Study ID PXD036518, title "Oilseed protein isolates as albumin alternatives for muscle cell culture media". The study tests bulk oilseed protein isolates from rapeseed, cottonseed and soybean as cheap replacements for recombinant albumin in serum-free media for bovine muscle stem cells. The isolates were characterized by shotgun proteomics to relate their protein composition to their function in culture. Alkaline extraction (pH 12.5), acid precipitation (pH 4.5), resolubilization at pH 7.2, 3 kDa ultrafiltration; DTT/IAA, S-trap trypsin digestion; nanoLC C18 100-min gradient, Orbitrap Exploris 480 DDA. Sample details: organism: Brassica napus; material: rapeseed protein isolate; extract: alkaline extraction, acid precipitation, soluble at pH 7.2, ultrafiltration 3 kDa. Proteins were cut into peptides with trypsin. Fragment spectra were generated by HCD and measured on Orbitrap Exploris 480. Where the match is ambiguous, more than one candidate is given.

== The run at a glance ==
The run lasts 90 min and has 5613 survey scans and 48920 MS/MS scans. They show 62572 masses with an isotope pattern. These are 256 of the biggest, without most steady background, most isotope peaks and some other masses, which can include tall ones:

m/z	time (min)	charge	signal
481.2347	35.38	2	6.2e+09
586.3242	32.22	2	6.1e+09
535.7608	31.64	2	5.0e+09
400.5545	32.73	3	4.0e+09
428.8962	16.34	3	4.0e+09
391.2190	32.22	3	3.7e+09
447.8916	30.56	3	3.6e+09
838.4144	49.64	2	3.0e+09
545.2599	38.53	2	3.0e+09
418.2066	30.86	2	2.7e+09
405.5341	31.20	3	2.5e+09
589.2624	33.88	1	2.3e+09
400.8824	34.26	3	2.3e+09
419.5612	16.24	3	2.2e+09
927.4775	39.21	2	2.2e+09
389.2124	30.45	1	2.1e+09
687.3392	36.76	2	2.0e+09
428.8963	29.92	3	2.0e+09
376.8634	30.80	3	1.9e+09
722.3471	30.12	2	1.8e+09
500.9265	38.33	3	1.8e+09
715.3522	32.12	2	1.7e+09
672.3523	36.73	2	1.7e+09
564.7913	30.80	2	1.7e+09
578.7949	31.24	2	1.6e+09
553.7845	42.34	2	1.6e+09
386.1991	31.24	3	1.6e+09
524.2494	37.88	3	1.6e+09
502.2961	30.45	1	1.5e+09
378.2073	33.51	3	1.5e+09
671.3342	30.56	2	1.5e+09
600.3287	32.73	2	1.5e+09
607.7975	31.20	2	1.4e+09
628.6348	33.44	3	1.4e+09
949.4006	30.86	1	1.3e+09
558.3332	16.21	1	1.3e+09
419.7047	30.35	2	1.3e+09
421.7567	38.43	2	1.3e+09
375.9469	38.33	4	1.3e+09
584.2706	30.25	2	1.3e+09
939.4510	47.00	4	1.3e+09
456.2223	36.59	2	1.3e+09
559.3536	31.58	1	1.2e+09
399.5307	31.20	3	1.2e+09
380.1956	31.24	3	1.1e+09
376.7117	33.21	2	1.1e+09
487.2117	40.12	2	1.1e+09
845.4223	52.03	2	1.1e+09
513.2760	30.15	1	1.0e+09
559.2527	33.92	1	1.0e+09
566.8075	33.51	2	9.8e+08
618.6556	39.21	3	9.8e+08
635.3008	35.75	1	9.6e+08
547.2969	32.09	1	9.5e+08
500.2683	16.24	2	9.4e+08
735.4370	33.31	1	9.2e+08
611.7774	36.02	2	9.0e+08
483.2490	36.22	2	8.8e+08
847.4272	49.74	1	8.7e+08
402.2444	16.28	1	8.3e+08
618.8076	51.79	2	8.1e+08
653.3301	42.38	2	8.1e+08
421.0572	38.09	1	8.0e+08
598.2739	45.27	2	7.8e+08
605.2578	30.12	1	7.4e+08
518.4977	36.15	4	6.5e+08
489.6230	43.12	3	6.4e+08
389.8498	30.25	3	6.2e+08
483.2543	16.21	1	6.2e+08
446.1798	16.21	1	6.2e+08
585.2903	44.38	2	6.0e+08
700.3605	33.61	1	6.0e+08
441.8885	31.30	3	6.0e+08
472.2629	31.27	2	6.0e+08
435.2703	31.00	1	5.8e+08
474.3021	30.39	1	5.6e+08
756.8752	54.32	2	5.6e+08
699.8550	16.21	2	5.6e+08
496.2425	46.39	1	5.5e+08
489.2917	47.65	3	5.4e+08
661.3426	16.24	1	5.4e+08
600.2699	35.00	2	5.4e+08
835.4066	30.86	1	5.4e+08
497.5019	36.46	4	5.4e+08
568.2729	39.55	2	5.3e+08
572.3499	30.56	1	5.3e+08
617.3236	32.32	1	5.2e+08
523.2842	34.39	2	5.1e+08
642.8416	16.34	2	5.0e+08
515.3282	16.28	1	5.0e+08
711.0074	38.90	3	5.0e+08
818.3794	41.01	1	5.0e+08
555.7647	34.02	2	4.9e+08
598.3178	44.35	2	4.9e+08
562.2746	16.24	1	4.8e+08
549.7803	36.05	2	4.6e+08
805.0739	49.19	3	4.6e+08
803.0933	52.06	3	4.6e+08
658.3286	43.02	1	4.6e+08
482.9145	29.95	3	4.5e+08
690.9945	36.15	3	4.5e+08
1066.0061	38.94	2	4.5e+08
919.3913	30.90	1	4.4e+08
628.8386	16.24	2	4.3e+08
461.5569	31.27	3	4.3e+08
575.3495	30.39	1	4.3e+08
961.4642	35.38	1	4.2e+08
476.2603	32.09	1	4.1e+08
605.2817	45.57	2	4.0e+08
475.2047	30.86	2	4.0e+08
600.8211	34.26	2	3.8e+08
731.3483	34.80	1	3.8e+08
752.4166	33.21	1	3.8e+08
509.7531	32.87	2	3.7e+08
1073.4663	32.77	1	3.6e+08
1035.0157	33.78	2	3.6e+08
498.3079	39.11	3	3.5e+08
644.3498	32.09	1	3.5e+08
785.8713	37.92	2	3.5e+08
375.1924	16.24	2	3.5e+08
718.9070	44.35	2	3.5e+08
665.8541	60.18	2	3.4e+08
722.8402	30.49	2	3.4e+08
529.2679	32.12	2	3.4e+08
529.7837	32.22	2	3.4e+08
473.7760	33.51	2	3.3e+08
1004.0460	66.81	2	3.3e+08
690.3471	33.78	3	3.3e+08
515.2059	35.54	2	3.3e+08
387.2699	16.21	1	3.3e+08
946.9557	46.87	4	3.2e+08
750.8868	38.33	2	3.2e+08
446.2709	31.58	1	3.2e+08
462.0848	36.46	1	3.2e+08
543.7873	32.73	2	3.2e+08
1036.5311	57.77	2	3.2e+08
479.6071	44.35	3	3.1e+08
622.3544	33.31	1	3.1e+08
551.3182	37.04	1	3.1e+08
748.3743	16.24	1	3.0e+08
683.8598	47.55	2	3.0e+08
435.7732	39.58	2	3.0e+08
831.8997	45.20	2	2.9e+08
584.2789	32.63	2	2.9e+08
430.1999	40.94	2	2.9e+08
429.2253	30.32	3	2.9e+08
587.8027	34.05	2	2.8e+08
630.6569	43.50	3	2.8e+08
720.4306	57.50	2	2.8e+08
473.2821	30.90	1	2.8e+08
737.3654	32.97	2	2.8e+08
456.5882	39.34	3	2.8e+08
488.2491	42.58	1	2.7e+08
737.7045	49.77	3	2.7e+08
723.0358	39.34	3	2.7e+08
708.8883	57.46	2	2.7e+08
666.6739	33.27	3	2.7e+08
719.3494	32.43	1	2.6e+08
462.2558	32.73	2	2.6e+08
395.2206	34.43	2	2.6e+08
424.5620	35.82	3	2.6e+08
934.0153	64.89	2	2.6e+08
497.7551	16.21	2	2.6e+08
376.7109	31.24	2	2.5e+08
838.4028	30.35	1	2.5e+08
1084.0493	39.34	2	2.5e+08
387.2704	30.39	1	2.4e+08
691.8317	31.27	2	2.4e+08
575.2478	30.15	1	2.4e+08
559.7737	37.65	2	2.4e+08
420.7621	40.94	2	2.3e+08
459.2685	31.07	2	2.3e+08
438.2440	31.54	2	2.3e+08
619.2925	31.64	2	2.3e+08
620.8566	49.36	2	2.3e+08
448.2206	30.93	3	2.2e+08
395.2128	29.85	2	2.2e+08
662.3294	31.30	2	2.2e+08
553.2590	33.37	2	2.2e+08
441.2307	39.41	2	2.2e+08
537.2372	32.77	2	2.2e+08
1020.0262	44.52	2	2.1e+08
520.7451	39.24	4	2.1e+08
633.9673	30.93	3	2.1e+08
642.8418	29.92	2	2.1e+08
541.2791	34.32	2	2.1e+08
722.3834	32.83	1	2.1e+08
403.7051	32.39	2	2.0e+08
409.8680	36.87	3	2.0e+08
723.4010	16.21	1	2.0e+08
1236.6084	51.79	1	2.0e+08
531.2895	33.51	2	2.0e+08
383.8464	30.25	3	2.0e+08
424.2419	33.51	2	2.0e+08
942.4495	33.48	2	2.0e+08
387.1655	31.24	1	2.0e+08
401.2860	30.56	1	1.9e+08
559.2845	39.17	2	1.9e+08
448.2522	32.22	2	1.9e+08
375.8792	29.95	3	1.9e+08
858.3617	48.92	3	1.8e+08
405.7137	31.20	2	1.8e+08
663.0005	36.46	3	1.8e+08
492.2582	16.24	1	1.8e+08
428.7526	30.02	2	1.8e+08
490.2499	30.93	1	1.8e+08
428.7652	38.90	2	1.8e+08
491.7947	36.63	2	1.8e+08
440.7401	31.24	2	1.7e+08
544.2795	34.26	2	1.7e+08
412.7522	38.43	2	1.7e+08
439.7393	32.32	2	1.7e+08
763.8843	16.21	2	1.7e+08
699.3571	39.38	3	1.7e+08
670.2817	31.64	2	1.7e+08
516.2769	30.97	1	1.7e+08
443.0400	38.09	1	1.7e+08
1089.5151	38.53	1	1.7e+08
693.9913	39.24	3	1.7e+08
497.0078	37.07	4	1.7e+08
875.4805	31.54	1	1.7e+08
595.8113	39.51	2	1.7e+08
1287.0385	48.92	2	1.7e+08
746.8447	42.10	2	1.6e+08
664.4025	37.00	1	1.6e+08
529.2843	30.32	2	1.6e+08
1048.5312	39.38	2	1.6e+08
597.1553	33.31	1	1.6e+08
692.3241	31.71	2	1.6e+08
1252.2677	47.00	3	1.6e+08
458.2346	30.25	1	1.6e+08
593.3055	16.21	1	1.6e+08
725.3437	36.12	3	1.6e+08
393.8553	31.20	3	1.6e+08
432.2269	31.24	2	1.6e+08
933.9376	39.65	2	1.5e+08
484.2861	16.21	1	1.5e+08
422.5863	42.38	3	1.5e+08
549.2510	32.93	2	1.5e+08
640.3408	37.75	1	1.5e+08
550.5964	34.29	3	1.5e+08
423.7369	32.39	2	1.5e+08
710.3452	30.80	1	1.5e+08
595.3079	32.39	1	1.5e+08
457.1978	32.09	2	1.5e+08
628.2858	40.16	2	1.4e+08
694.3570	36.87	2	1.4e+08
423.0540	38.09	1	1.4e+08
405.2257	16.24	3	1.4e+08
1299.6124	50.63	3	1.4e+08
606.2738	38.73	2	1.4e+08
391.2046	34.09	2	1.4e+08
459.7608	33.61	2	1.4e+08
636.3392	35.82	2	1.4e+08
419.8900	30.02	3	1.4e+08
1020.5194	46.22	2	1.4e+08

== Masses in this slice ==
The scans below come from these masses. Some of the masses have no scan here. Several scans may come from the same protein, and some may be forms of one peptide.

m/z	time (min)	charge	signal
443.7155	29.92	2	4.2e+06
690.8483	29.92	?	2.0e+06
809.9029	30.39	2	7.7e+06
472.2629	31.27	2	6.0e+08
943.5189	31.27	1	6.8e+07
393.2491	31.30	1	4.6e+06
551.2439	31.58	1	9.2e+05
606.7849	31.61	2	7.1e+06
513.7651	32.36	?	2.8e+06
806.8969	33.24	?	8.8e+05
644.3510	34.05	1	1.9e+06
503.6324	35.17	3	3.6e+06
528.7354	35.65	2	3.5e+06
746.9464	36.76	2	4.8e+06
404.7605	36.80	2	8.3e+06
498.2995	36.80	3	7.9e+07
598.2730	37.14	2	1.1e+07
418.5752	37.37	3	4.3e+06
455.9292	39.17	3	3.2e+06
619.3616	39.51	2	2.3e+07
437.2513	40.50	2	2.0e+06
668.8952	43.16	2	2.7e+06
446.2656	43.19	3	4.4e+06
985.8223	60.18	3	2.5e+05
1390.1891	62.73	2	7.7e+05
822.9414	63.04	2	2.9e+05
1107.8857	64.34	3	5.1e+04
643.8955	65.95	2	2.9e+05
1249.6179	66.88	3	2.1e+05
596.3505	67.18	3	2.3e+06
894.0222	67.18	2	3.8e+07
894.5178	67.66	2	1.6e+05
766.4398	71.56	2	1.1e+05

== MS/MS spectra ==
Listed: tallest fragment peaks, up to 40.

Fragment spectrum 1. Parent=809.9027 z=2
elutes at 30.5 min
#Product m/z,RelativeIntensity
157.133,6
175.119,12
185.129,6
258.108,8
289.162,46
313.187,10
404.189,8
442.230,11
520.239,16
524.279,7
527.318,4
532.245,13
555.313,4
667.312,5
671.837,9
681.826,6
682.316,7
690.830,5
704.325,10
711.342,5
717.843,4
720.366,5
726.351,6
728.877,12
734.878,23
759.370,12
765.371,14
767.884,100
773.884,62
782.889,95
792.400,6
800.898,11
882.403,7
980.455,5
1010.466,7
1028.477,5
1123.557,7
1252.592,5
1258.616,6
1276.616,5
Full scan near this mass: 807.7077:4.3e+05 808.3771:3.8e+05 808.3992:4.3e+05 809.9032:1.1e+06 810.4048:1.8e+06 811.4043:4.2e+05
Peptide: LAQELQNK[+162.0528]QDNR, 80%; alternatively anything else, 20%
Explained peaks: 175.119 (y1), 289.162 (y2), 404.189 (y3), 532.245 (y4), 717.843 (y10++), 185.129 (b2), 313.187 (b3), 442.230 (b4), 555.313 (b5), 157.133 (a2), 527.318 (a5), 800.898 (prec-H2O++)

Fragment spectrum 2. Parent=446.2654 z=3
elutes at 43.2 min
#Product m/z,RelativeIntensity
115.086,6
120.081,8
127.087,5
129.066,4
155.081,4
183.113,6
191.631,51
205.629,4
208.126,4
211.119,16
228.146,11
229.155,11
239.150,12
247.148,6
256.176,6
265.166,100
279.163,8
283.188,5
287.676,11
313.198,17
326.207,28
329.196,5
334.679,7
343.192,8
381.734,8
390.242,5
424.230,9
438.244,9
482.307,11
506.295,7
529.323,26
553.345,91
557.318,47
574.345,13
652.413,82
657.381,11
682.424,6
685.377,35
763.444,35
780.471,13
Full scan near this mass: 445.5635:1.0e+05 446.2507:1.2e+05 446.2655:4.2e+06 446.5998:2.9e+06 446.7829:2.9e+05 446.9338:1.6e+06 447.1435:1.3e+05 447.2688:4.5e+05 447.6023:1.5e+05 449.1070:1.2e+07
Peptide: VRGPFQVARPPL, 50%; alternatively VRGPFQVARPPI, 50%
These differ only by I and L, which have the same mass.
Explained peaks, taking the likeliest candidate: 229.155 (y2), 326.207 (y3), 482.307 (y4), 553.345 (y5), 652.413 (y6), 780.471 (y7), 256.176 (b2), 313.198 (b3), 205.629 (b4++), 557.318 (b5), 279.163 (b5++), 685.377 (b6), 343.192 (b6++), 506.295 (b9++), 763.444 (y7-NH3), 239.150 (b2-NH3), 120.081 (b2-NH3++), 334.679 (b6-NH3++), 529.323 (a5), 657.381 (a6), 127.087 (int. GP-CO), 155.081 (int. GP), 228.146 (int. AR)

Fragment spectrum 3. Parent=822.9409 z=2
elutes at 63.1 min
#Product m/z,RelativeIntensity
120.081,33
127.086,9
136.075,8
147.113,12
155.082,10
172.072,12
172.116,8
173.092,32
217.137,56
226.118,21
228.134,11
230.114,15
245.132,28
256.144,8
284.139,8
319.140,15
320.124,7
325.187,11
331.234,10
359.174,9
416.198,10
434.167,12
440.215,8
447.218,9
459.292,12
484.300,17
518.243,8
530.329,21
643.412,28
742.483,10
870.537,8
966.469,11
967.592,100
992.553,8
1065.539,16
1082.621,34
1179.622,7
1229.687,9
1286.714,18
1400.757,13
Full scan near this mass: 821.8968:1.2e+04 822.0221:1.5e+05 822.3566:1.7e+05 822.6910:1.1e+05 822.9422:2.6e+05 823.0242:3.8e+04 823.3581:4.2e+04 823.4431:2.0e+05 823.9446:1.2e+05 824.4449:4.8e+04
Peptide: MLNGFDPQVLAQALK, 99%
Explained peaks: 147.113 (y1), 331.234 (y3), 459.292 (y4), 530.329 (y5), 643.412 (y6), 742.483 (y7), 870.537 (y8), 967.592 (y9), 484.300 (y9++), 1082.621 (y10), 1229.687 (y11), 1286.714 (y12), 1400.757 (y13), 245.132 (b2), 359.174 (b3), 416.198 (b4), 217.137 (a2), 172.072 (int. NG), 226.118 (int. PQ), 228.134 (int. LN), 319.140 (int. NGF), 320.124 (int. GFD), 325.187 (int. PQV), 434.167 (int. NGFD), 440.215 (int. DPQV), 120.081 (imm(F))

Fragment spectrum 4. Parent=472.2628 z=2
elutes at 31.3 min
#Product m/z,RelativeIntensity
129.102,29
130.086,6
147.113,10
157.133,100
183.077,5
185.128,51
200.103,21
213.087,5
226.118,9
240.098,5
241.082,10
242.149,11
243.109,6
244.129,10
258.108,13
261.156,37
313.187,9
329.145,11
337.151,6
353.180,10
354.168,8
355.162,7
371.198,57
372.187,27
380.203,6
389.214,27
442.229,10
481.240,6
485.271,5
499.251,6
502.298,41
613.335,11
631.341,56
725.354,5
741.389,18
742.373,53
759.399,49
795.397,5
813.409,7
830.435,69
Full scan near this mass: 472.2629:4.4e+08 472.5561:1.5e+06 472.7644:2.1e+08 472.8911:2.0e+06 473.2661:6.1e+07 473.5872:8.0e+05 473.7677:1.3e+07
Peptide: LAQELQNK, 99%
Explained peaks: 147.113 (y1), 261.156 (y2), 389.214 (y3), 502.298 (y4), 631.341 (y5), 759.399 (y6), 380.203 (y6++), 830.435 (y7), 185.128 (b2), 313.187 (b3), 442.229 (b4), 129.102 (y1-H2O), 130.086 (y1-NH3), 244.129 (y2-NH3), 372.187 (y3-NH3), 485.271 (y4-NH3), 613.335 (y5-H2O), 741.389 (y6-H2O), 742.373 (y6-NH3), 371.198 (y6-H2O++), 813.409 (y7-NH3), 157.133 (a2), 200.103 (int. AQ), 240.098 (int. QE-H2O), 242.149 (int. LQ), 243.109 (int. QN), 258.108 (int. QE), 329.145 (int. AQE), 499.251 (int. QELQ)

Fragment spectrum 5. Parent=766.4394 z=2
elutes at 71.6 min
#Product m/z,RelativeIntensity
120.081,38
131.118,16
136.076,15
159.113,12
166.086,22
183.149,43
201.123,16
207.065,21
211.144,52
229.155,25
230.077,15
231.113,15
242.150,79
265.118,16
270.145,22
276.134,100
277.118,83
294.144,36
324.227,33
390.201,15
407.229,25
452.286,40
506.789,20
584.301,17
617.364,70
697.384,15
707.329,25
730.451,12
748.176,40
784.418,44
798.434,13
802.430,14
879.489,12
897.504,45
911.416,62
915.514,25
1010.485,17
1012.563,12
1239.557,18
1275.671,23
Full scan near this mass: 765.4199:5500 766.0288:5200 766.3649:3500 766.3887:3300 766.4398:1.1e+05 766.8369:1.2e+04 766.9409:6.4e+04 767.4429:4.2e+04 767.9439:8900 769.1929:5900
Peptide: VTSVNSLTLPILQF, 99%
Explained peaks: 166.086 (y1), 294.144 (y2), 407.229 (y3), 617.364 (y5), 730.451 (y6), 201.123 (b2), 802.430 (b8), 915.514 (b9), 1012.563 (b10), 276.134 (y2-H2O), 277.118 (y2-NH3), 390.201 (y3-NH3), 270.145 (b3-H2O), 784.418 (b8-H2O), 897.504 (b9-H2O), 324.227 (int. LPI), 452.286 (int. PILQ), 120.081 (imm(F))

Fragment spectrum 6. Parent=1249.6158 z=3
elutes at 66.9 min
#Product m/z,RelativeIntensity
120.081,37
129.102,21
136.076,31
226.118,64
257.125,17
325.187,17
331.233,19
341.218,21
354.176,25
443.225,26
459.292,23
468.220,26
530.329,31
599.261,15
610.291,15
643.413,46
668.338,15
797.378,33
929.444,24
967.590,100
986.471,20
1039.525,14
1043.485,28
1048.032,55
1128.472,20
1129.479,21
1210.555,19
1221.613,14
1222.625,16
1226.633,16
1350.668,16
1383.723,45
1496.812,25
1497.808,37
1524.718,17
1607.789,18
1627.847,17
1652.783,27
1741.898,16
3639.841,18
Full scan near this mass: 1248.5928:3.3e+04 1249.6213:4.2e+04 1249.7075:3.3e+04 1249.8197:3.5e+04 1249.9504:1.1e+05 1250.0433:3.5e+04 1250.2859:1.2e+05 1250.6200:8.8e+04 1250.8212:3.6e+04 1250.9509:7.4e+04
Peptide: LAGSNPQGGFGGPQQQQPQQNMLN[-17.0265]GFDPQVLAQALK, 35%; alternatively anything else, 65%
Explained peaks: 331.233 (y3), 459.292 (y4), 530.329 (y5), 643.413 (y6), 967.590 (y9), 1383.723 (y13), 1496.812 (y14), 1627.847 (y15), 1741.898 (y16), 1048.032 (y19++), 443.225 (b5), 668.338 (b7), 929.444 (b10), 986.471 (b11), 1043.485 (b12), 1524.718 (b16), 1652.783 (b17), 129.102 (y1-H2O), 1039.525 (y19-NH3++), 226.118 (int. PQ), 257.125 (int. QQ), 325.187 (int. PQV), 341.218 (int. QVL), 354.176 (int. PQQ), 468.220 (int. PQQN), 599.261 (int. PQQNM), 610.291 (int. PQQQQ), 120.081 (imm(F)), 1497.808 (y14 13C)

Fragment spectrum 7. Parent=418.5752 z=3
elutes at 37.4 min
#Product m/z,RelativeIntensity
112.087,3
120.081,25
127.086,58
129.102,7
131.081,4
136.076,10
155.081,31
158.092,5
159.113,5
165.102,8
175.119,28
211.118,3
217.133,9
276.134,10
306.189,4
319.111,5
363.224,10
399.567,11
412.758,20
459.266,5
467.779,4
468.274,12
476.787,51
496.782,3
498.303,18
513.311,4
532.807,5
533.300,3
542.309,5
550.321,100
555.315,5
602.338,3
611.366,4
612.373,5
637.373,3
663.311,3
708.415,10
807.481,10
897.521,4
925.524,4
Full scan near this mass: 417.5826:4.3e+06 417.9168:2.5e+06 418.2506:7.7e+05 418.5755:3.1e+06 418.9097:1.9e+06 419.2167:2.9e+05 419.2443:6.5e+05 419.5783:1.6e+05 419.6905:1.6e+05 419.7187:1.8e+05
Peptide: GPFQVARP[+15.9949]PIR, 25%; alternatively GPFQVARP[+15.9949]PLR, 25%; alternatively GPFQVARPP[+15.9949]IR, 25%; alternatively anything else, 25%
Explained peaks, taking the likeliest candidate: 175.119 (y1), 498.303 (y4), 363.224 (y6++), 412.758 (y7++), 476.787 (y8++), 550.321 (y9++), 399.567 (y10+++), 155.081 (b2), 158.092 (y1-NH3), 637.373 (y5-NH3), 708.415 (y6-NH3), 807.481 (y7-NH3), 468.274 (y8-NH3++), 127.086 (a2), 276.134 (int. FQ), 112.087 (imm(R-NH3)), 120.081 (imm(F))

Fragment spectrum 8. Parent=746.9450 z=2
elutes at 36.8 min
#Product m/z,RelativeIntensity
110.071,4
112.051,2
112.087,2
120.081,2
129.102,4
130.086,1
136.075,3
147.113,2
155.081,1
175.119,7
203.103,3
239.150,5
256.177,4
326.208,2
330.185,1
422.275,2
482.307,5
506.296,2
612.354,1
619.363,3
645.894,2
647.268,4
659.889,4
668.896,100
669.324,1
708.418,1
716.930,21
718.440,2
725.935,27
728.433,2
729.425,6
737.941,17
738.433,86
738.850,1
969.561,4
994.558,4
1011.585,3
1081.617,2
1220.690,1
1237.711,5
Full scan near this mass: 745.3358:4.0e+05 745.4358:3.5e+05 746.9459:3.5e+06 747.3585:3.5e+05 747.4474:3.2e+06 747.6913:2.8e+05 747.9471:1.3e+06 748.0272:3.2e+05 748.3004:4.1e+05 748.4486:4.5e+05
Peptide: VRGPFQVARPPIR, 30%; alternatively VRGPFQVARPPLR, 30%; alternatively anything else, 40%
These differ only by I and L, which have the same mass.
Explained peaks, taking the likeliest candidate: 175.119 (y1), 482.307 (y4), 1237.711 (y11), 619.363 (y11++), 256.177 (b2), 1011.585 (b9), 506.296 (b9++), 659.889 (b12++), 1220.690 (y11-NH3), 239.150 (b2-NH3), 994.558 (b9-NH3), 737.941 (prec-H2O++), 738.433 (prec-NH3++), 155.081 (int. GP), 112.087 (imm(R-NH3)), 120.081 (imm(F))

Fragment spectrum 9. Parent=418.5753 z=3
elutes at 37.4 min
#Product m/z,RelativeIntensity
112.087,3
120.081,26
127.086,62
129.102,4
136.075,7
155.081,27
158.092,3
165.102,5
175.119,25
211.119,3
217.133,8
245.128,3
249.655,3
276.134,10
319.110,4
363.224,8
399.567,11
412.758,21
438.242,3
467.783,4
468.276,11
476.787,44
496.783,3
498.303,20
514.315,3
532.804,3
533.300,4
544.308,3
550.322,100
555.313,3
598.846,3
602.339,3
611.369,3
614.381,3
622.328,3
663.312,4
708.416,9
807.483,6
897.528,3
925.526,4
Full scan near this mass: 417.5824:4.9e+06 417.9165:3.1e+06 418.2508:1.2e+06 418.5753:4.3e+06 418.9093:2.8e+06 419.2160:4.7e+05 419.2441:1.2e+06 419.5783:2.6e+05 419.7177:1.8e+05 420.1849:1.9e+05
Peptide: GPFQVARP[+15.9949]PIR, 25%; alternatively GPFQVARP[+15.9949]PLR, 25%; alternatively GPFQVARPP[+15.9949]IR, 25%; alternatively anything else, 25%
Explained peaks, taking the likeliest candidate: 175.119 (y1), 498.303 (y4), 249.655 (y4++), 363.224 (y6++), 412.758 (y7++), 476.787 (y8++), 550.322 (y9++), 598.846 (y10++), 399.567 (y10+++), 155.081 (b2), 158.092 (y1-NH3), 708.416 (y6-NH3), 807.483 (y7-NH3), 468.276 (y8-NH3++), 127.086 (a2), 217.133 (int. PF-CO), 245.128 (int. PF), 276.134 (int. FQ), 112.087 (imm(R-NH3)), 120.081 (imm(F))

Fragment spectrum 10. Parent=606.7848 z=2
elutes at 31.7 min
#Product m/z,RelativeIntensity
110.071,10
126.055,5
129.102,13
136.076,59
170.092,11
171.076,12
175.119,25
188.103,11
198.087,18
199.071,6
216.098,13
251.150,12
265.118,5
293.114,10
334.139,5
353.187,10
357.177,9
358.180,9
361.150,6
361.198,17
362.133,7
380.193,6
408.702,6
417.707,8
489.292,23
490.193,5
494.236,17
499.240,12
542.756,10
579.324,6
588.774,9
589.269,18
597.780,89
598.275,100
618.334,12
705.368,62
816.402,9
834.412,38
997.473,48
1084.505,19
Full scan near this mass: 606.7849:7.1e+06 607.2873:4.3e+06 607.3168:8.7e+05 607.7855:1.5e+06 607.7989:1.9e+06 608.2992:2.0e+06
Peptide: QSYESEKWR, 99%
Explained peaks: 175.119 (y1), 361.198 (y2), 489.292 (y3), 618.334 (y4), 705.368 (y5), 353.187 (y5++), 834.412 (y6), 417.707 (y6++), 997.473 (y7), 499.240 (y7++), 1084.505 (y8), 542.756 (y8++), 216.098 (b2), 816.402 (y6-H2O), 408.702 (y6-H2O++), 198.087 (b2-H2O), 199.071 (b2-NH3), 361.150 (b3-H2O), 362.133 (b3-NH3), 490.193 (b4-H2O), 188.103 (a2), 597.780 (prec-H2O++), 598.275 (prec-NH3++), 265.118 (int. YE-CO), 293.114 (int. YE), 136.076 (imm(Y))

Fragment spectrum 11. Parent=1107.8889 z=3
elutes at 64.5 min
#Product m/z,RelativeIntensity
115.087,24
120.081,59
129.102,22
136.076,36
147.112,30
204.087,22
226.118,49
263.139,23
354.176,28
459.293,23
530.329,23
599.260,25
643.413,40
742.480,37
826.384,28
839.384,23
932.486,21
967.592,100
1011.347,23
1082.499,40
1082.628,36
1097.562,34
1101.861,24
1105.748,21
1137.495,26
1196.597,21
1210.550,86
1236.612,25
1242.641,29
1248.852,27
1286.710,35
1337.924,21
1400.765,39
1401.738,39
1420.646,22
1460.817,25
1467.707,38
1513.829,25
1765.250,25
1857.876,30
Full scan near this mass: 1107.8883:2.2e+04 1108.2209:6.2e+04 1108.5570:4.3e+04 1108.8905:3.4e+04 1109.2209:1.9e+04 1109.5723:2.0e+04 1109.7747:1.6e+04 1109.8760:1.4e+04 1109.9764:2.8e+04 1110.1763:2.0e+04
Relative to scan 3, the neutral mass is about 1676.78 Da heavier. Recurring here: scan 3's y1, y4, y5, y6, y7, y9, y10 and y12.
Peptide: PQGGFGGPQQQQPQQNMLNGFDPQVLAQALK, 90%
Explained peaks: 147.112 (y1), 459.293 (y4), 530.329 (y5), 643.413 (y6), 742.480 (y7), 967.592 (y9), 1082.628 (y10), 1286.710 (y12), 1513.829 (y14), 226.118 (b2), 826.384 (b9), 1082.499 (b11), 1210.550 (b12), 129.102 (y1-H2O), 354.176 (int. PQQ), 599.260 (int. PQQNM), 120.081 (imm(F))

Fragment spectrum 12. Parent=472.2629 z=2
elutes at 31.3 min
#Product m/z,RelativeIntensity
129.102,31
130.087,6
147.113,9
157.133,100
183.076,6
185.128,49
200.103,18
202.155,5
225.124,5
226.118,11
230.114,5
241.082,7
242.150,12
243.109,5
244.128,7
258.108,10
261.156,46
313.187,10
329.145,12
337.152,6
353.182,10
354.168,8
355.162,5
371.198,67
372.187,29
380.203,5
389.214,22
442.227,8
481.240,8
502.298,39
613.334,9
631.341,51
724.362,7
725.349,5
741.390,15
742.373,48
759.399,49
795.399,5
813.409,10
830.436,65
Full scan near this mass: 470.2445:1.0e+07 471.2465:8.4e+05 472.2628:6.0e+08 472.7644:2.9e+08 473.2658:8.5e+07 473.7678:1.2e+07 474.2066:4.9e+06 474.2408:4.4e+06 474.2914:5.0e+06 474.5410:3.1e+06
The same precursor as scan 4 and at about the same time. Shared peaks include that scan's y1, y2, y3, y4, y5, y6, y6++ and y7.
Peptide: LAQELQNK, 99%
Explained peaks: 147.113 (y1), 261.156 (y2), 389.214 (y3), 502.298 (y4), 631.341 (y5), 759.399 (y6), 380.203 (y6++), 830.436 (y7), 185.128 (b2), 313.187 (b3), 442.227 (b4), 129.102 (y1-H2O), 130.087 (y1-NH3), 244.128 (y2-NH3), 372.187 (y3-NH3), 613.334 (y5-H2O), 741.390 (y6-H2O), 742.373 (y6-NH3), 371.198 (y6-H2O++), 813.409 (y7-NH3), 157.133 (a2), 200.103 (int. AQ), 230.114 (int. QE-CO), 242.150 (int. LQ), 243.109 (int. QN), 258.108 (int. QE), 329.145 (int. AQE)

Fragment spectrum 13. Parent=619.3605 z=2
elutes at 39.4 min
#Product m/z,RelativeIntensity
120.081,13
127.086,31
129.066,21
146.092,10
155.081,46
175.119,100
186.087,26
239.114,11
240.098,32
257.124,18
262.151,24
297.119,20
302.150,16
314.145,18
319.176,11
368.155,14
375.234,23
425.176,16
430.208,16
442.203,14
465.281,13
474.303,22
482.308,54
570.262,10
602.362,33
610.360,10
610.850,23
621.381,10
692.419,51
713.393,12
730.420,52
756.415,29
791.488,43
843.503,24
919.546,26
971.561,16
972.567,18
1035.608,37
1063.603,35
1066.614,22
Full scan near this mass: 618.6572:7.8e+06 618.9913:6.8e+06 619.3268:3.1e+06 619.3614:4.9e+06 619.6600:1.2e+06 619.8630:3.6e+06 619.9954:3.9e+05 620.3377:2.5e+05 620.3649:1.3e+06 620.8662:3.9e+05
Peptide: GPFQVARPPIR, 50%; alternatively GPFQVARPPLR, 50%
These differ only by I and L, which have the same mass.
Explained peaks, taking the likeliest candidate: 175.119 (y1), 482.308 (y4), 155.081 (b2), 302.150 (b3), 430.208 (b4), 756.415 (b7), 1063.603 (b10), 465.281 (y4-NH3), 621.381 (y5-NH3), 692.419 (y6-NH3), 791.488 (y7-NH3), 919.546 (y8-NH3), 1066.614 (y9-NH3), 127.086 (a2), 1035.608 (a10), 610.360 (prec-H2O++), 610.850 (prec-NH3++), 120.081 (imm(F))
Likely co-fragmented peptide: QQQGQQGQQLQQVISR, charge 3, m/z 618.66; its peaks: 257.124 (b2), 262.151 (y2), 375.234 (y3), 442.203 (b4), 474.303 (y4), 570.262 (b5), 602.362 (y5), 730.420 (y6), 843.503 (y7), 971.561 (y8)

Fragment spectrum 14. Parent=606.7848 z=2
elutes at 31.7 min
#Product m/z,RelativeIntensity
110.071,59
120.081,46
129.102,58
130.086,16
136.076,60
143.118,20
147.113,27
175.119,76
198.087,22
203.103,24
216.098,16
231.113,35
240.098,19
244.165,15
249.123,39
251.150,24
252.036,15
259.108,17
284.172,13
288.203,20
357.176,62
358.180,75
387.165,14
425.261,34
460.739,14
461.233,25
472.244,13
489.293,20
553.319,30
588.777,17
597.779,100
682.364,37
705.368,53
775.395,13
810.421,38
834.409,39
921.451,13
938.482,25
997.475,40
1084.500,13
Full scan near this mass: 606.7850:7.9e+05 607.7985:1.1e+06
The same precursor as scan 10 and at about the same time. Shared peaks include that scan's b2, y1, y3, y5, y6, y7 and y8.
Peptide: QSYESEKWR, 99%
Explained peaks: 175.119 (y1), 489.293 (y3), 705.368 (y5), 834.409 (y6), 997.475 (y7), 1084.500 (y8), 216.098 (b2), 198.087 (b2-H2O), 597.779 (prec-H2O++), 136.076 (imm(Y))

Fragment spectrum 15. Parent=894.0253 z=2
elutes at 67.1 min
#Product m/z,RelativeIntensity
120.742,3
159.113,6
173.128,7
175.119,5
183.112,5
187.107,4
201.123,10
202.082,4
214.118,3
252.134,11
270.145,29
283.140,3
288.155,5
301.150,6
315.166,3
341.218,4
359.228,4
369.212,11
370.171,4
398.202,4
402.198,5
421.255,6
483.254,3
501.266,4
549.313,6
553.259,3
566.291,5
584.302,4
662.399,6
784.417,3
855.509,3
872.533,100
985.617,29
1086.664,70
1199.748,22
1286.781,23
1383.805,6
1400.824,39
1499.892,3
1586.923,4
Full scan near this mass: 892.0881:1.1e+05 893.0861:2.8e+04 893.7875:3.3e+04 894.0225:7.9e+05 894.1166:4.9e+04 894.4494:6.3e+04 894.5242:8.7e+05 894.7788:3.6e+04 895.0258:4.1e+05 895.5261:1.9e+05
Relative to scan 5, the neutral mass is about 255.17 Da heavier. The peaks in common include scan 5's b2. Shifted by that mass: scan 5's y1 to 421.255 (y3 here), y2 to 549.313 (y4 here), y3 to 662.399 (y5 here), y5 to 872.533 (y7 here), y6 to 985.617 (y8 here).
Peptide: VTSVNSLTLPILQFVR, 99%
Explained peaks: 175.119 (y1), 421.255 (y3), 549.313 (y4), 662.399 (y5), 872.533 (y7), 985.617 (y8), 1086.664 (y9), 1199.748 (y10), 1286.781 (y11), 1400.824 (y12), 1499.892 (y13), 1586.923 (y14), 201.123 (b2), 288.155 (b3), 501.266 (b5), 855.509 (y7-NH3), 1383.805 (y12-NH3), 183.112 (b2-H2O), 270.145 (b3-H2O), 369.212 (b4-H2O), 483.254 (b5-H2O), 784.417 (b8-H2O), 173.128 (a2), 159.113 (int. SV-CO), 187.107 (int. SV), 202.082 (int. NS), 214.118 (int. VN), 283.140 (int. SVN-H2O), 301.150 (int. SVN), 315.166 (int. NSL), 402.198 (int. TSVN)

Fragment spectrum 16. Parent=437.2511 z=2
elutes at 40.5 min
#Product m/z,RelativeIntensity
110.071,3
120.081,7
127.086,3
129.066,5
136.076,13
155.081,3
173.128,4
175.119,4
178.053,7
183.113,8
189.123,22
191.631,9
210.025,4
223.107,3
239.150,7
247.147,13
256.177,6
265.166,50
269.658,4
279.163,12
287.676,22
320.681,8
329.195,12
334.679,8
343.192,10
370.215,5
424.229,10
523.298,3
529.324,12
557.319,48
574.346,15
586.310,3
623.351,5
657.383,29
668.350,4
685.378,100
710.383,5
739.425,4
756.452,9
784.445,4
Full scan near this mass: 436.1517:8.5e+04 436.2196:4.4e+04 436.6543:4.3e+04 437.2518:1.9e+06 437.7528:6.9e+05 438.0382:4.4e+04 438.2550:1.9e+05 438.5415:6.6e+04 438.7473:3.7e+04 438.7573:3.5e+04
Peptide: VRGPFQVA, 90%
Explained peaks: 189.123 (y2), 256.177 (b2), 557.319 (b5), 279.163 (b5++), 685.378 (b6), 343.192 (b6++), 784.445 (b7), 239.150 (b2-NH3), 668.350 (b6-NH3), 334.679 (b6-NH3++), 529.324 (a5), 657.383 (a6), 756.452 (a7), 127.086 (int. GP-CO), 155.081 (int. GP), 120.081 (imm(F))

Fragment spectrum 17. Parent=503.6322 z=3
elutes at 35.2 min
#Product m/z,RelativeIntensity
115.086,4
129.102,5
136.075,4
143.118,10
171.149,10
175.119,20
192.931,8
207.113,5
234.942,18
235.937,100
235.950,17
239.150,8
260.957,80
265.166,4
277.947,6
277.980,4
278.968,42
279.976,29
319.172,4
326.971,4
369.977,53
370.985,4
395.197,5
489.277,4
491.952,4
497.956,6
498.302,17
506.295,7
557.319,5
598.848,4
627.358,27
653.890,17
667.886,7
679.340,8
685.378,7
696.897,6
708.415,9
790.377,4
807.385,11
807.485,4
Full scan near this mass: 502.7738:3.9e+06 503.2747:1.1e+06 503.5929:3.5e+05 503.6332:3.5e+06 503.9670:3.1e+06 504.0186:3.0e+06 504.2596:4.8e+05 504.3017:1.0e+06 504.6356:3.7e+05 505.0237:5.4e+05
Peptide: VRGPFQVARPP[+15.9949]LR, 25%; alternatively VRGPFQVARPP[+15.9949]IR, 25%; alternatively VRGPFQVARP[+15.9949]PLR, 25%; alternatively anything else, 25%
Explained peaks, taking the likeliest candidate: 175.119 (y1), 498.302 (y4), 598.848 (y10++), 627.358 (y11++), 557.319 (b5), 685.378 (b6), 506.295 (b9++), 667.886 (b12++), 708.415 (y6-NH3), 807.485 (y7-NH3), 696.897 (y12-NH3++), 239.150 (b2-NH3), 497.956 (prec-NH3+++)

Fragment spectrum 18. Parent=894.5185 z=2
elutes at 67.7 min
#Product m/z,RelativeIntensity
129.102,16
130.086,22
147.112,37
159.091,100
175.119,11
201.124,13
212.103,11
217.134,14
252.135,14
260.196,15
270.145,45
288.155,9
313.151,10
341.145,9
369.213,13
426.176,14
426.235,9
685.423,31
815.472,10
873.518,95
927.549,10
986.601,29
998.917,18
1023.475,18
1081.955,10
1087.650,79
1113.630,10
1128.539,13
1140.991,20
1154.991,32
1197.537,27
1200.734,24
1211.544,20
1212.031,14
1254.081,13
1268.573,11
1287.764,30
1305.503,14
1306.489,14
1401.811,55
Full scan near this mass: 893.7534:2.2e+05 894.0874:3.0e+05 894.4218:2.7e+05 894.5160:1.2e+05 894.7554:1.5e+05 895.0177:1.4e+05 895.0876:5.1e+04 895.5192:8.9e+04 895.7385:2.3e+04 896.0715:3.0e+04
Compared with scan 15, this peptide measures about 0.99 Da heavier. Shared peaks include that scan's b2, b3 and y1. Shifted by that mass: scan 15's y7 to 873.518, y8 to 986.601, y9 to 1087.650, y10 to 1200.734, y11 to 1287.764.
Peptide: VTSVNSLTLPILQ[+0.9840]FVR, 90%
Explained peaks: 175.119 (y1), 873.518 (y7), 986.601 (y8), 1087.650 (y9), 1200.734 (y10), 1287.764 (y11), 1401.811 (y12), 201.124 (b2), 288.155 (b3), 270.145 (b3-H2O), 369.213 (b4-H2O)

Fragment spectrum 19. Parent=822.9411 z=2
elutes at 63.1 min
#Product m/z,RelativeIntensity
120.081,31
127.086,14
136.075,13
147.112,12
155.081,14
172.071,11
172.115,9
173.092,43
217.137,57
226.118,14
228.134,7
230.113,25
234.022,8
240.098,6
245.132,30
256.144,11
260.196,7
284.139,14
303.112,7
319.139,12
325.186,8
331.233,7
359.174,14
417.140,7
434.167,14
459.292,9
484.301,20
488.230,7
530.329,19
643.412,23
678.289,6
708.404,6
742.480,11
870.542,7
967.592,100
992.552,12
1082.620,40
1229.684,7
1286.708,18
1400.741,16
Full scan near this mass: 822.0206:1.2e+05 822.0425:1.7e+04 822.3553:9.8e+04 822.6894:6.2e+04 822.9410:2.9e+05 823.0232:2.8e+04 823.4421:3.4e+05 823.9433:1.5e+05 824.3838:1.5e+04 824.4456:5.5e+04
Same precursor as scan 3 and at about the same time. Recurring here: scan 3's y7, y8, y9, y9++, y10, y11, y12 and y13.
Peptide: MLNGFDPQVLAQALK, 99%
Explained peaks: 147.112 (y1), 260.196 (y2), 331.233 (y3), 459.292 (y4), 530.329 (y5), 643.412 (y6), 742.480 (y7), 870.542 (y8), 967.592 (y9), 484.301 (y9++), 1082.620 (y10), 1229.684 (y11), 1286.708 (y12), 1400.741 (y13), 245.132 (b2), 359.174 (b3), 678.289 (b6), 217.137 (a2), 172.071 (int. NG), 226.118 (int. PQ), 228.134 (int. LN), 319.139 (int. NGF), 325.186 (int. PQV), 434.167 (int. NGFD), 120.081 (imm(F))

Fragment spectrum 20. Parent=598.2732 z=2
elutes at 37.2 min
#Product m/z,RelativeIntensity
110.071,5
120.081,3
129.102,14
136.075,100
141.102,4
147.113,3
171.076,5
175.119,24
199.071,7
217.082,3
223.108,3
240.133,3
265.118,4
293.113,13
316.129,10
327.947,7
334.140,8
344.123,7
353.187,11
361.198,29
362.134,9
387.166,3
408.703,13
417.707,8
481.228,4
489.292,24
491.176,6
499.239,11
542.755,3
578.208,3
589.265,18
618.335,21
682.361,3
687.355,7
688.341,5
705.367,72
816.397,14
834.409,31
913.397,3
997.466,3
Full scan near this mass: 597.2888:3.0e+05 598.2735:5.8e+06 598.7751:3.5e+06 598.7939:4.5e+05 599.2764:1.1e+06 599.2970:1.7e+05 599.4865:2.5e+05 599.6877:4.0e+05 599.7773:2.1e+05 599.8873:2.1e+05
Against scan 10, the neutral mass is about 17.02 Da lighter. Recurring here: scan 10's y4, y5, y5++, y6, y6++, y7, y7++ and y8++. Moved by the same mass: that scan's b2 to 199.071.
Peptide: [-17.0265]-QSYESEKWR, 99%
Explained peaks: 175.119 (y1), 361.198 (y2), 489.292 (y3), 618.335 (y4), 705.367 (y5), 353.187 (y5++), 834.409 (y6), 417.707 (y6++), 997.466 (y7), 499.239 (y7++), 542.755 (y8++), 199.071 (b2), 362.134 (b3), 491.176 (b4), 578.208 (b5), 687.355 (y5-H2O), 688.341 (y5-NH3), 816.397 (y6-H2O), 408.703 (y6-H2O++), 344.123 (b3-H2O), 171.076 (a2), 334.140 (a3), 589.265 (prec-H2O++), 217.082 (int. ES), 265.118 (int. YE-CO), 293.113 (int. YE), 136.075 (imm(Y))

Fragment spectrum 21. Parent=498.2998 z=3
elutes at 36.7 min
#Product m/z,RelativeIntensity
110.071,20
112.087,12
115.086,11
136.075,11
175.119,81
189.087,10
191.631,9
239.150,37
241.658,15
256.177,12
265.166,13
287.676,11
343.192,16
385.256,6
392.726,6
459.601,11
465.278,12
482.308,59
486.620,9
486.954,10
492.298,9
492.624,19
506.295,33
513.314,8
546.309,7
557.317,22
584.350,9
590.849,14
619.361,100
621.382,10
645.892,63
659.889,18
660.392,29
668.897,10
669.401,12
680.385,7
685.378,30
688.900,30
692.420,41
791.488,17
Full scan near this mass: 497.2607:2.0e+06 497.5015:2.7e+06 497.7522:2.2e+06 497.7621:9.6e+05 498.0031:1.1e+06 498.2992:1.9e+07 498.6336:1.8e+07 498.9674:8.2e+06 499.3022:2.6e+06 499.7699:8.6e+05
Peptide: VRGPFQVARPPLR, 50%; alternatively VRGPFQVARPPIR, 50%
These differ only by I and L, which have the same mass.
Explained peaks, taking the likeliest candidate: 175.119 (y1), 385.256 (y3), 482.308 (y4), 241.658 (y4++), 590.849 (y10++), 619.361 (y11++), 256.177 (b2), 557.317 (b5), 685.378 (b6), 343.192 (b6++), 392.726 (b7++), 506.295 (b9++), 659.889 (b12++), 465.278 (y4-NH3), 621.382 (y5-NH3), 692.420 (y6-NH3), 791.488 (y7-NH3), 688.900 (y12-NH3++), 239.150 (b2-NH3), 546.309 (b10-NH3++), 492.298 (prec-H2O+++), 492.624 (prec-NH3+++), 112.087 (imm(R-NH3))

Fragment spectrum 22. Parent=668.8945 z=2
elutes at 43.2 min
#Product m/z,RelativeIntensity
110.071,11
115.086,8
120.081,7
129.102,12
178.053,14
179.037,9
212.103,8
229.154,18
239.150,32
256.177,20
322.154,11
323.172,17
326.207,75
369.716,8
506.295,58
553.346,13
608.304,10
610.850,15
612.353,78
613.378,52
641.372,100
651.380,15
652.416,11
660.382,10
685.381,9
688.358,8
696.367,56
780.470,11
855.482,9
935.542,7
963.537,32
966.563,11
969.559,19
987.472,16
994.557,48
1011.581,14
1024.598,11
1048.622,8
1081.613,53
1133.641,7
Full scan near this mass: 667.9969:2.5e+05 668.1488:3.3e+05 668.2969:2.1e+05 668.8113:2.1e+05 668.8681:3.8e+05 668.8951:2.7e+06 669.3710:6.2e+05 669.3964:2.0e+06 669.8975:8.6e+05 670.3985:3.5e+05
Peptide: VRGPFQVARPPL, 50%; alternatively VRGPFQVARPPI, 50%
These differ only by I and L, which have the same mass.
Explained peaks, taking the likeliest candidate: 229.154 (y2), 326.207 (y3), 553.346 (y5), 652.416 (y6), 780.470 (y7), 1024.598 (y9), 1081.613 (y10), 256.177 (b2), 685.381 (b6), 855.482 (b8), 1011.581 (b9), 506.295 (b9++), 610.850 (y11-NH3++), 239.150 (b2-NH3), 994.557 (b9-NH3), 660.382 (prec-NH3++), 120.081 (imm(F))

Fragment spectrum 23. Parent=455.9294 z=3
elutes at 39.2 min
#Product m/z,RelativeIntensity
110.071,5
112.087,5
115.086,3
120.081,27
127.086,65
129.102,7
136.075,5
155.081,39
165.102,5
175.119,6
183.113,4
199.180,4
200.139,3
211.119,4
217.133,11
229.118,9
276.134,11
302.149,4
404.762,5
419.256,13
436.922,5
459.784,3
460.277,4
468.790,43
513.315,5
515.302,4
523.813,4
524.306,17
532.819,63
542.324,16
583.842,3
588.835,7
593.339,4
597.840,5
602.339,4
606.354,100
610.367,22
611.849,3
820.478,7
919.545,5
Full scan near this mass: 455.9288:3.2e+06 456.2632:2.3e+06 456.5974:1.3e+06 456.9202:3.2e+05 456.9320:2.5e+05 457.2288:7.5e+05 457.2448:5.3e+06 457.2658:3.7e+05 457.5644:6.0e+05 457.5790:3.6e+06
Peptide: GPFQVARPPIRQ, 50%; alternatively GPFQVARPPLRQ, 50%
These differ only by I and L, which have the same mass.
Explained peaks, taking the likeliest candidate: 513.315 (y4), 610.367 (y5), 419.256 (y7++), 468.790 (y8++), 532.819 (y9++), 606.354 (y10++), 436.922 (y11+++), 155.081 (b2), 302.149 (b3), 593.339 (y5-NH3), 820.478 (y7-NH3), 919.545 (y8-NH3), 460.277 (y8-NH3++), 524.306 (y9-NH3++), 597.840 (y10-NH3++), 127.086 (a2), 276.134 (int. FQ), 112.087 (imm(R-NH3)), 120.081 (imm(F))

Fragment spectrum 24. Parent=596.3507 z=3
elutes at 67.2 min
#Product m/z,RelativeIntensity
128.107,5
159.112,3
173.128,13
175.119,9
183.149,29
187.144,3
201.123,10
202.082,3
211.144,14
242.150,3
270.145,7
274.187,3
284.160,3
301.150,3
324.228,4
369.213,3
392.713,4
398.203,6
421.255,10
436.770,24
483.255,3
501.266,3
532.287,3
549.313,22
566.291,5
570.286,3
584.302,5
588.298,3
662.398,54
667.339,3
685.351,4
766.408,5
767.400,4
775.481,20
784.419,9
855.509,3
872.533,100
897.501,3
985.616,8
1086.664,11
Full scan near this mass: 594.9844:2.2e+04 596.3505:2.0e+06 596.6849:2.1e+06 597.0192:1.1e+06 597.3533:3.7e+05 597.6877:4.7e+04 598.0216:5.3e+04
The same neutral mass as scan 15, at another charge and at about the same time. The peaks in common include scan 15's b5, y1, y3, y4, y5, y7, y8 and y9.
Peptide: VTSVNSLTLPILQFVR, 99%
Explained peaks: 175.119 (y1), 274.187 (y2), 421.255 (y3), 549.313 (y4), 662.398 (y5), 775.481 (y6), 872.533 (y7), 436.770 (y7++), 985.616 (y8), 1086.664 (y9), 201.123 (b2), 501.266 (b5), 588.298 (b6), 532.287 (y4-NH3), 855.509 (y7-NH3), 270.145 (b3-H2O), 369.213 (b4-H2O), 483.255 (b5-H2O), 570.286 (b6-H2O), 784.419 (b8-H2O), 897.501 (b9-H2O), 173.128 (a2), 183.149 (int. LP-CO), 202.082 (int. NS), 211.144 (int. LP), 242.150 (int. LQ), 301.150 (int. SVN), 324.228 (int. LPI)

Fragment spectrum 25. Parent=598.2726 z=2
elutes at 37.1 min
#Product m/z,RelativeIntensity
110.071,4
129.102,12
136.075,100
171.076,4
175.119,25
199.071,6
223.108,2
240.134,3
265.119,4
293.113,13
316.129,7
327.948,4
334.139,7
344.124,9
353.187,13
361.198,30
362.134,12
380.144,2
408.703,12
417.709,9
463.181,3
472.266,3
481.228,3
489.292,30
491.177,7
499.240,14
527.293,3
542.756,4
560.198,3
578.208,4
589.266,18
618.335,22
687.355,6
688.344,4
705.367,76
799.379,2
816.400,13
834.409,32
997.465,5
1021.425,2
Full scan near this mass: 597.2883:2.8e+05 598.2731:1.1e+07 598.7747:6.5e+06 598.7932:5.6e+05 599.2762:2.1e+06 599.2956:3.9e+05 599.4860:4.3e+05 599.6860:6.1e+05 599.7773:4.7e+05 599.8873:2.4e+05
Same precursor as scan 20 and at about the same time. The peaks in common include scan 20's y4, y5, y5++, y6, y6++, y7, y7++ and y8++.
Peptide: [-17.0265]-QSYESEKWR, 99%
Explained peaks: 175.119 (y1), 361.198 (y2), 489.292 (y3), 618.335 (y4), 705.367 (y5), 353.187 (y5++), 834.409 (y6), 417.709 (y6++), 997.465 (y7), 499.240 (y7++), 542.756 (y8++), 199.071 (b2), 362.134 (b3), 491.177 (b4), 578.208 (b5), 1021.425 (b8), 472.266 (y3-NH3), 687.355 (y5-H2O), 688.344 (y5-NH3), 816.400 (y6-H2O), 408.703 (y6-H2O++), 344.124 (b3-H2O), 560.198 (b5-H2O), 171.076 (a2), 334.139 (a3), 463.181 (a4), 589.266 (prec-H2O++), 265.119 (int. YE-CO), 293.113 (int. YE), 380.144 (int. SYE), 136.075 (imm(Y))

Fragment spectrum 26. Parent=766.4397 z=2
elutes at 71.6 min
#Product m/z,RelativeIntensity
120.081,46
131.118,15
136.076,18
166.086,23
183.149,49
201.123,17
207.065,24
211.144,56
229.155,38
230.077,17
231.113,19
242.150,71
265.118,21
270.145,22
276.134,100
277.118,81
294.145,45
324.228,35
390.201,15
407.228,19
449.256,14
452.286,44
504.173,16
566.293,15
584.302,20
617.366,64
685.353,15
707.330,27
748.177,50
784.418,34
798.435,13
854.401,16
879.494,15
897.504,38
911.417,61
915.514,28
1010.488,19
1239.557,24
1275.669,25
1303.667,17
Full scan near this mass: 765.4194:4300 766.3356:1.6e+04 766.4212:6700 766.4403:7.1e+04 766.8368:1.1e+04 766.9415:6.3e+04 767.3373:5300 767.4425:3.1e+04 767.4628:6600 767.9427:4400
Same precursor as scan 5 and at about the same time. Shared peaks include that scan's b2, b9, y1, y2, y3 and y5.
Peptide: VTSVNSLTLPILQF, 90%
Explained peaks: 166.086 (y1), 294.145 (y2), 407.228 (y3), 617.366 (y5), 201.123 (b2), 915.514 (b9), 276.134 (y2-H2O), 277.118 (y2-NH3), 390.201 (y3-NH3), 270.145 (b3-H2O), 784.418 (b8-H2O), 897.504 (b9-H2O), 324.228 (int. LPI), 452.286 (int. PILQ), 120.081 (imm(F))

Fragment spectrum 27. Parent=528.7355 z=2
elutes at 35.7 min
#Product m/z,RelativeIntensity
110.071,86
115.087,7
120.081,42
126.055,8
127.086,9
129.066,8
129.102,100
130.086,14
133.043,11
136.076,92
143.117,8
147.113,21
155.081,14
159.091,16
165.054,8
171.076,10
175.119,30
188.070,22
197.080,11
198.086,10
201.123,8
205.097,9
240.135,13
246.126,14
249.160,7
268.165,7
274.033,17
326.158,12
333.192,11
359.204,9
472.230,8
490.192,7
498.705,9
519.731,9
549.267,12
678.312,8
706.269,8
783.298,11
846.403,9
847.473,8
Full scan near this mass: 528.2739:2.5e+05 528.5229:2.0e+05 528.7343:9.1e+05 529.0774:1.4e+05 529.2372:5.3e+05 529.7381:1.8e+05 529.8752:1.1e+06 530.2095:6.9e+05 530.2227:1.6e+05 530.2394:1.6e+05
Against scan 10, the neutral mass is about 156.10 Da lighter. Moved by the same mass: that scan's y2 to 205.097 (y1 here), y3 to 333.192 (y2 here), y5 to 549.267 (y4 here), y6 to 678.312 (y5 here).
Peptide: QSYESEKW, 85%; alternatively anything else, 15%
Explained peaks: 205.097 (y1), 333.192 (y2), 549.267 (y4), 678.312 (y5), 198.086 (b2-H2O), 490.192 (b4-H2O), 706.269 (b6-H2O), 519.731 (prec-H2O++), 136.076 (imm(Y)), 159.091 (imm(W))

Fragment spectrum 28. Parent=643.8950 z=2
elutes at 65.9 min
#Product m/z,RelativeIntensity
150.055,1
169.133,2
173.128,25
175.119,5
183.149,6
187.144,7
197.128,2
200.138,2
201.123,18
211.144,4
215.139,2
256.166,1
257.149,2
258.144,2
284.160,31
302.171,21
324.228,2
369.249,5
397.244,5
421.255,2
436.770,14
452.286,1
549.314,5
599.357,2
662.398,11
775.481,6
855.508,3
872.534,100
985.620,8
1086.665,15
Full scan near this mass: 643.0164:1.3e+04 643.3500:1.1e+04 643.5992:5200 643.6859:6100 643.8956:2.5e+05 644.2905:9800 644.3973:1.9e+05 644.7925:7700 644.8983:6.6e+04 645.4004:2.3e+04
Relative to scan 24, this peptide measures about 500.25 Da lighter. The peaks in common include that scan's y3, y4, y5, y6, y7, y7++, y8 and y9.
Peptide: SLTLPILQFVR, 99%
Explained peaks: 175.119 (y1), 421.255 (y3), 549.314 (y4), 662.398 (y5), 775.481 (y6), 872.534 (y7), 436.770 (y7++), 985.620 (y8), 1086.665 (y9), 201.123 (b2), 302.171 (b3), 855.508 (y7-NH3), 284.160 (b3-H2O), 397.244 (b4-H2O), 173.128 (a2), 183.149 (int. LP-CO), 187.144 (int. LT-CO), 197.128 (int. LT-H2O), 211.144 (int. LP), 215.139 (int. LT), 324.228 (int. LPI), 452.286 (int. PILQ), 599.357 (int. PILQF)

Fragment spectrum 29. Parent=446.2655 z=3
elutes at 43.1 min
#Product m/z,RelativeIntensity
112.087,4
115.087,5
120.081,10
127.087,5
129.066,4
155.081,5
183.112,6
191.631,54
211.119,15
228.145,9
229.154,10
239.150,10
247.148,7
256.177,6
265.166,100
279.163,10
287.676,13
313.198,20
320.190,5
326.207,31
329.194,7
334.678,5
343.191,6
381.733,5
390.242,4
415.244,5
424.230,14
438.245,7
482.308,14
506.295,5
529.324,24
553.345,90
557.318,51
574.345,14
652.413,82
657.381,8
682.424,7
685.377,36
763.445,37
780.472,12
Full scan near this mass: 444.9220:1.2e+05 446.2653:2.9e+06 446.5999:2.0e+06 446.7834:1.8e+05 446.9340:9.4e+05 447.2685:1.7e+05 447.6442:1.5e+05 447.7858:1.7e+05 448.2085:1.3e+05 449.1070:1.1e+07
Peptide: VRGPFQVARPPL, 50%; alternatively VRGPFQVARPPI, 50%
These differ only by I and L, which have the same mass.
Explained peaks, taking the likeliest candidate: 229.154 (y2), 326.207 (y3), 482.308 (y4), 553.345 (y5), 652.413 (y6), 780.472 (y7), 256.177 (b2), 313.198 (b3), 557.318 (b5), 279.163 (b5++), 685.377 (b6), 343.191 (b6++), 506.295 (b9++), 763.445 (y7-NH3), 239.150 (b2-NH3), 120.081 (b2-NH3++), 334.678 (b6-NH3++), 529.324 (a5), 657.381 (a6), 127.087 (int. GP-CO), 155.081 (int. GP), 228.145 (int. AR), 112.087 (imm(R-NH3))

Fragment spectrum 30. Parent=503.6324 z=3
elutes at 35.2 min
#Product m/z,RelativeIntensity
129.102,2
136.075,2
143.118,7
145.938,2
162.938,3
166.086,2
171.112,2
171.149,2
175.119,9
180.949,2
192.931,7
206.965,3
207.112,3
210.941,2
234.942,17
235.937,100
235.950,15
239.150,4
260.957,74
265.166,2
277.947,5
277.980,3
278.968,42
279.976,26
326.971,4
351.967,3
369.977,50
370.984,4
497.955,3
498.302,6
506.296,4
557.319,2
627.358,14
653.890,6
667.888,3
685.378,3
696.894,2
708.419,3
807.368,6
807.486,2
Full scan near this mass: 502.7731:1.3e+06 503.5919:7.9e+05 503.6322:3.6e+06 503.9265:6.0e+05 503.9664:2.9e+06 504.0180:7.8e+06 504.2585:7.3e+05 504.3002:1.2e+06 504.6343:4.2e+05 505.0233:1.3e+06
Peptide: VRGPFQVARP[+15.9949]PLR, 15%; alternatively VRGPFQVARP[+15.9949]PIR, 15%; alternatively VRGPFQVARPP[+15.9949]LR, 15%; alternatively anything else, 55%
Explained peaks, taking the likeliest candidate: 175.119 (y1), 498.302 (y4), 627.358 (y11++), 557.319 (b5), 685.378 (b6), 506.296 (b9++), 667.888 (b12++), 708.419 (y6-NH3), 807.486 (y7-NH3), 696.894 (y12-NH3++), 239.150 (b2-NH3), 497.955 (prec-NH3+++)

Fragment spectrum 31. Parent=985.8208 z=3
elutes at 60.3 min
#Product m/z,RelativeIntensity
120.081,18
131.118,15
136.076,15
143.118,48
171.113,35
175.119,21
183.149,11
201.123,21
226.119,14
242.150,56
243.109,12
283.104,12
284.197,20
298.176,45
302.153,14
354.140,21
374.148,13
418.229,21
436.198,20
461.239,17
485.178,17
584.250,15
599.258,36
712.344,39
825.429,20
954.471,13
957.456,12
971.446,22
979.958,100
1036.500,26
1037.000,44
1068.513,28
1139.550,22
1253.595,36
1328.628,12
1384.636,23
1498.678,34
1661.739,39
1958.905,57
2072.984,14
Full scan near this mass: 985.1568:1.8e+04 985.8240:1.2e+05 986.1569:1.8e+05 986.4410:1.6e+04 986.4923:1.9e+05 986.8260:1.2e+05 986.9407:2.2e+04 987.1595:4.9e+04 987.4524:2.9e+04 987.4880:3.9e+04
Peptide: GIIQGNAMVLPK[+72.0211]YNMNANEILYC[+57.0215]TR, 70%; alternatively anything else, 30%
Explained peaks: 175.119 (y1), 436.198 (y3), 599.258 (y4), 712.344 (y5), 825.429 (y6), 954.471 (y7), 1068.513 (y8), 1139.550 (y9), 1253.595 (y10), 1384.636 (y11), 1498.678 (y12), 1661.739 (y13), 1958.905 (y15), 979.958 (y15++), 1036.500 (y16++), 171.113 (b2), 284.197 (b3), 971.446 (y15-NH3++), 143.118 (a2), 242.150 (int. IQ), 243.109 (int. GNA), 298.176 (int. PK[+72.0211]), 302.153 (int. AMV), 374.148 (int. GNAM), 461.239 (int. PK[+72.0211]Y), 136.076 (imm(Y)), 1037.000 (y16++ 13C)

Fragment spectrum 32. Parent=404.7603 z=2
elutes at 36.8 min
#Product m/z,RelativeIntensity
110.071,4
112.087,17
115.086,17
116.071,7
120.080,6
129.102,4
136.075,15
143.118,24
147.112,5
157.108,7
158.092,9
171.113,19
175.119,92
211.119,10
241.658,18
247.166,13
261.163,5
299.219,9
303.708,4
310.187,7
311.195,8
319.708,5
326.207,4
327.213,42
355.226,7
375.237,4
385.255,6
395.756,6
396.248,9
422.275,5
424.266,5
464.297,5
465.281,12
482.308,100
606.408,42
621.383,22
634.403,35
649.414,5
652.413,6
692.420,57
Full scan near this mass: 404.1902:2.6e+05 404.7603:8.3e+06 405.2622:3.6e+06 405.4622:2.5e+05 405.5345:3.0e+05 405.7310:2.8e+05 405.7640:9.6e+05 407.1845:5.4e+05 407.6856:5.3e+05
Peptide: VARPPLR, 50%; alternatively VARPPIR, 50%
These differ only by I and L, which have the same mass.
Explained peaks, taking the likeliest candidate: 175.119 (y1), 385.255 (y3), 482.308 (y4), 241.658 (y4++), 319.708 (y5++), 355.226 (y6++), 171.113 (b2), 327.213 (b3), 424.266 (b4), 261.163 (b5++), 634.403 (b6), 157.108 (y1-H2O), 158.092 (y1-NH3), 464.297 (y4-H2O), 465.281 (y4-NH3), 621.383 (y5-NH3), 311.195 (y5-NH3++), 692.420 (y6-NH3), 310.187 (b3-NH3), 143.118 (a2), 299.219 (a3), 606.408 (a6), 395.756 (prec-H2O++), 396.248 (prec-NH3++), 112.087 (imm(R-NH3))

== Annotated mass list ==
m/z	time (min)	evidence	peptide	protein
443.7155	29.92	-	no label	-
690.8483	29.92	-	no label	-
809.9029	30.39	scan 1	LAQELQNK[+162.0528]QDNR (uncertain)	11S globulin (A0A078FMU9), if the peptide is right
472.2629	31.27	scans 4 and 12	LAQELQNK	11S globulin (A0A078FMU9)
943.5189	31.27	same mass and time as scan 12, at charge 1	LAQELQNK	11S globulin (A0A078FMU9)
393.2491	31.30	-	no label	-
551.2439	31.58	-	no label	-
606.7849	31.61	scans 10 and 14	QSYESEKWR	11S globulin (A0A078FMU9)
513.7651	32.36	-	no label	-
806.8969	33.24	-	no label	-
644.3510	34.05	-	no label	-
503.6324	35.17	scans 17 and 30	VRGPFQVARPP[+15.9949]LR (only a guess)	11S globulin (A0A078FMU9), if the peptide is right
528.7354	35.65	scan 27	QSYESEKW	11S globulin (A0A078FMU9)
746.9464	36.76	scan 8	VRGPFQVARPPIR (only a guess)	11S globulin (A0A078FMU9), if the peptide is right
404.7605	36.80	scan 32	VARPPLR (I or L uncertain)	11S globulin (A0A078FMU9)
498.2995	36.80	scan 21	VRGPFQVARPPLR (I or L uncertain)	11S globulin (A0A078FMU9)
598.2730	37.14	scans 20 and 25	[-17.0265]-QSYESEKWR	11S globulin (A0A078FMU9)
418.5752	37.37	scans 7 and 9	GPFQVARP[+15.9949]PIR (only a guess)	11S globulin (A0A078FMU9), if the peptide is right
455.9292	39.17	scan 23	GPFQVARPPIRQ (I or L uncertain)	11S globulin (A0A078FMU9)
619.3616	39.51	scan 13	GPFQVARPPIR (I or L uncertain)	11S globulin (A0A078FMU9)
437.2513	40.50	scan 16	VRGPFQVA	11S globulin (A0A078FMU9)
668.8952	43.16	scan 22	VRGPFQVARPPL (I or L uncertain)	11S globulin (A0A078FMU9)
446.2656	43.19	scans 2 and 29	VRGPFQVARPPL (I or L uncertain)	11S globulin (A0A078FMU9)
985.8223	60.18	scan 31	GIIQGNAMVLPK[+72.0211]YNMNANEILYC[+57.0215]TR (uncertain)	11S globulin (A0A078FMU9), if the peptide is right
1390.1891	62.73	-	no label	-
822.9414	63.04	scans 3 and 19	MLNGFDPQVLAQALK	11S globulin (A0A078FMU9)
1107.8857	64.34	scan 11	PQGGFGGPQQQQPQQNMLNGFDPQVLAQALK	11S globulin (A0A078FMU9)
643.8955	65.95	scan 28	SLTLPILQFVR	11S globulin (A0A078FMU9)
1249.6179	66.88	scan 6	LAGSNPQGGFGGPQQQQPQQNMLN[-17.0265]GFDPQVLAQALK (only a guess)	11S globulin (A0A078FMU9), if the peptide is right
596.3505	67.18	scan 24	VTSVNSLTLPILQFVR	11S globulin (A0A078FMU9)
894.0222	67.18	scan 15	VTSVNSLTLPILQFVR	11S globulin (A0A078FMU9)
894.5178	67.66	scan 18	VTSVNSLTLPILQ[+0.9840]FVR	11S globulin (A0A078FMU9)
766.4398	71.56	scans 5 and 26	VTSVNSLTLPILQF	11S globulin (A0A078FMU9)

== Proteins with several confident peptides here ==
- Scans 2, 3, 4, 5, 10, 11, 12, 13, 14, 15, 16, 18, 19, 20, 21, 22, 23, 24, 25, 26, 27, 28, 29 and 32: 14 peptides of 11S globulin (BnaA08g13680D, A0A078FMU9). These scans cover residues 219-249, 254-261, 271-292 and 335-350 of its 493 residues. Scans 1, 6, 7, 8, 9, 17, 30 and 31 may belong here too.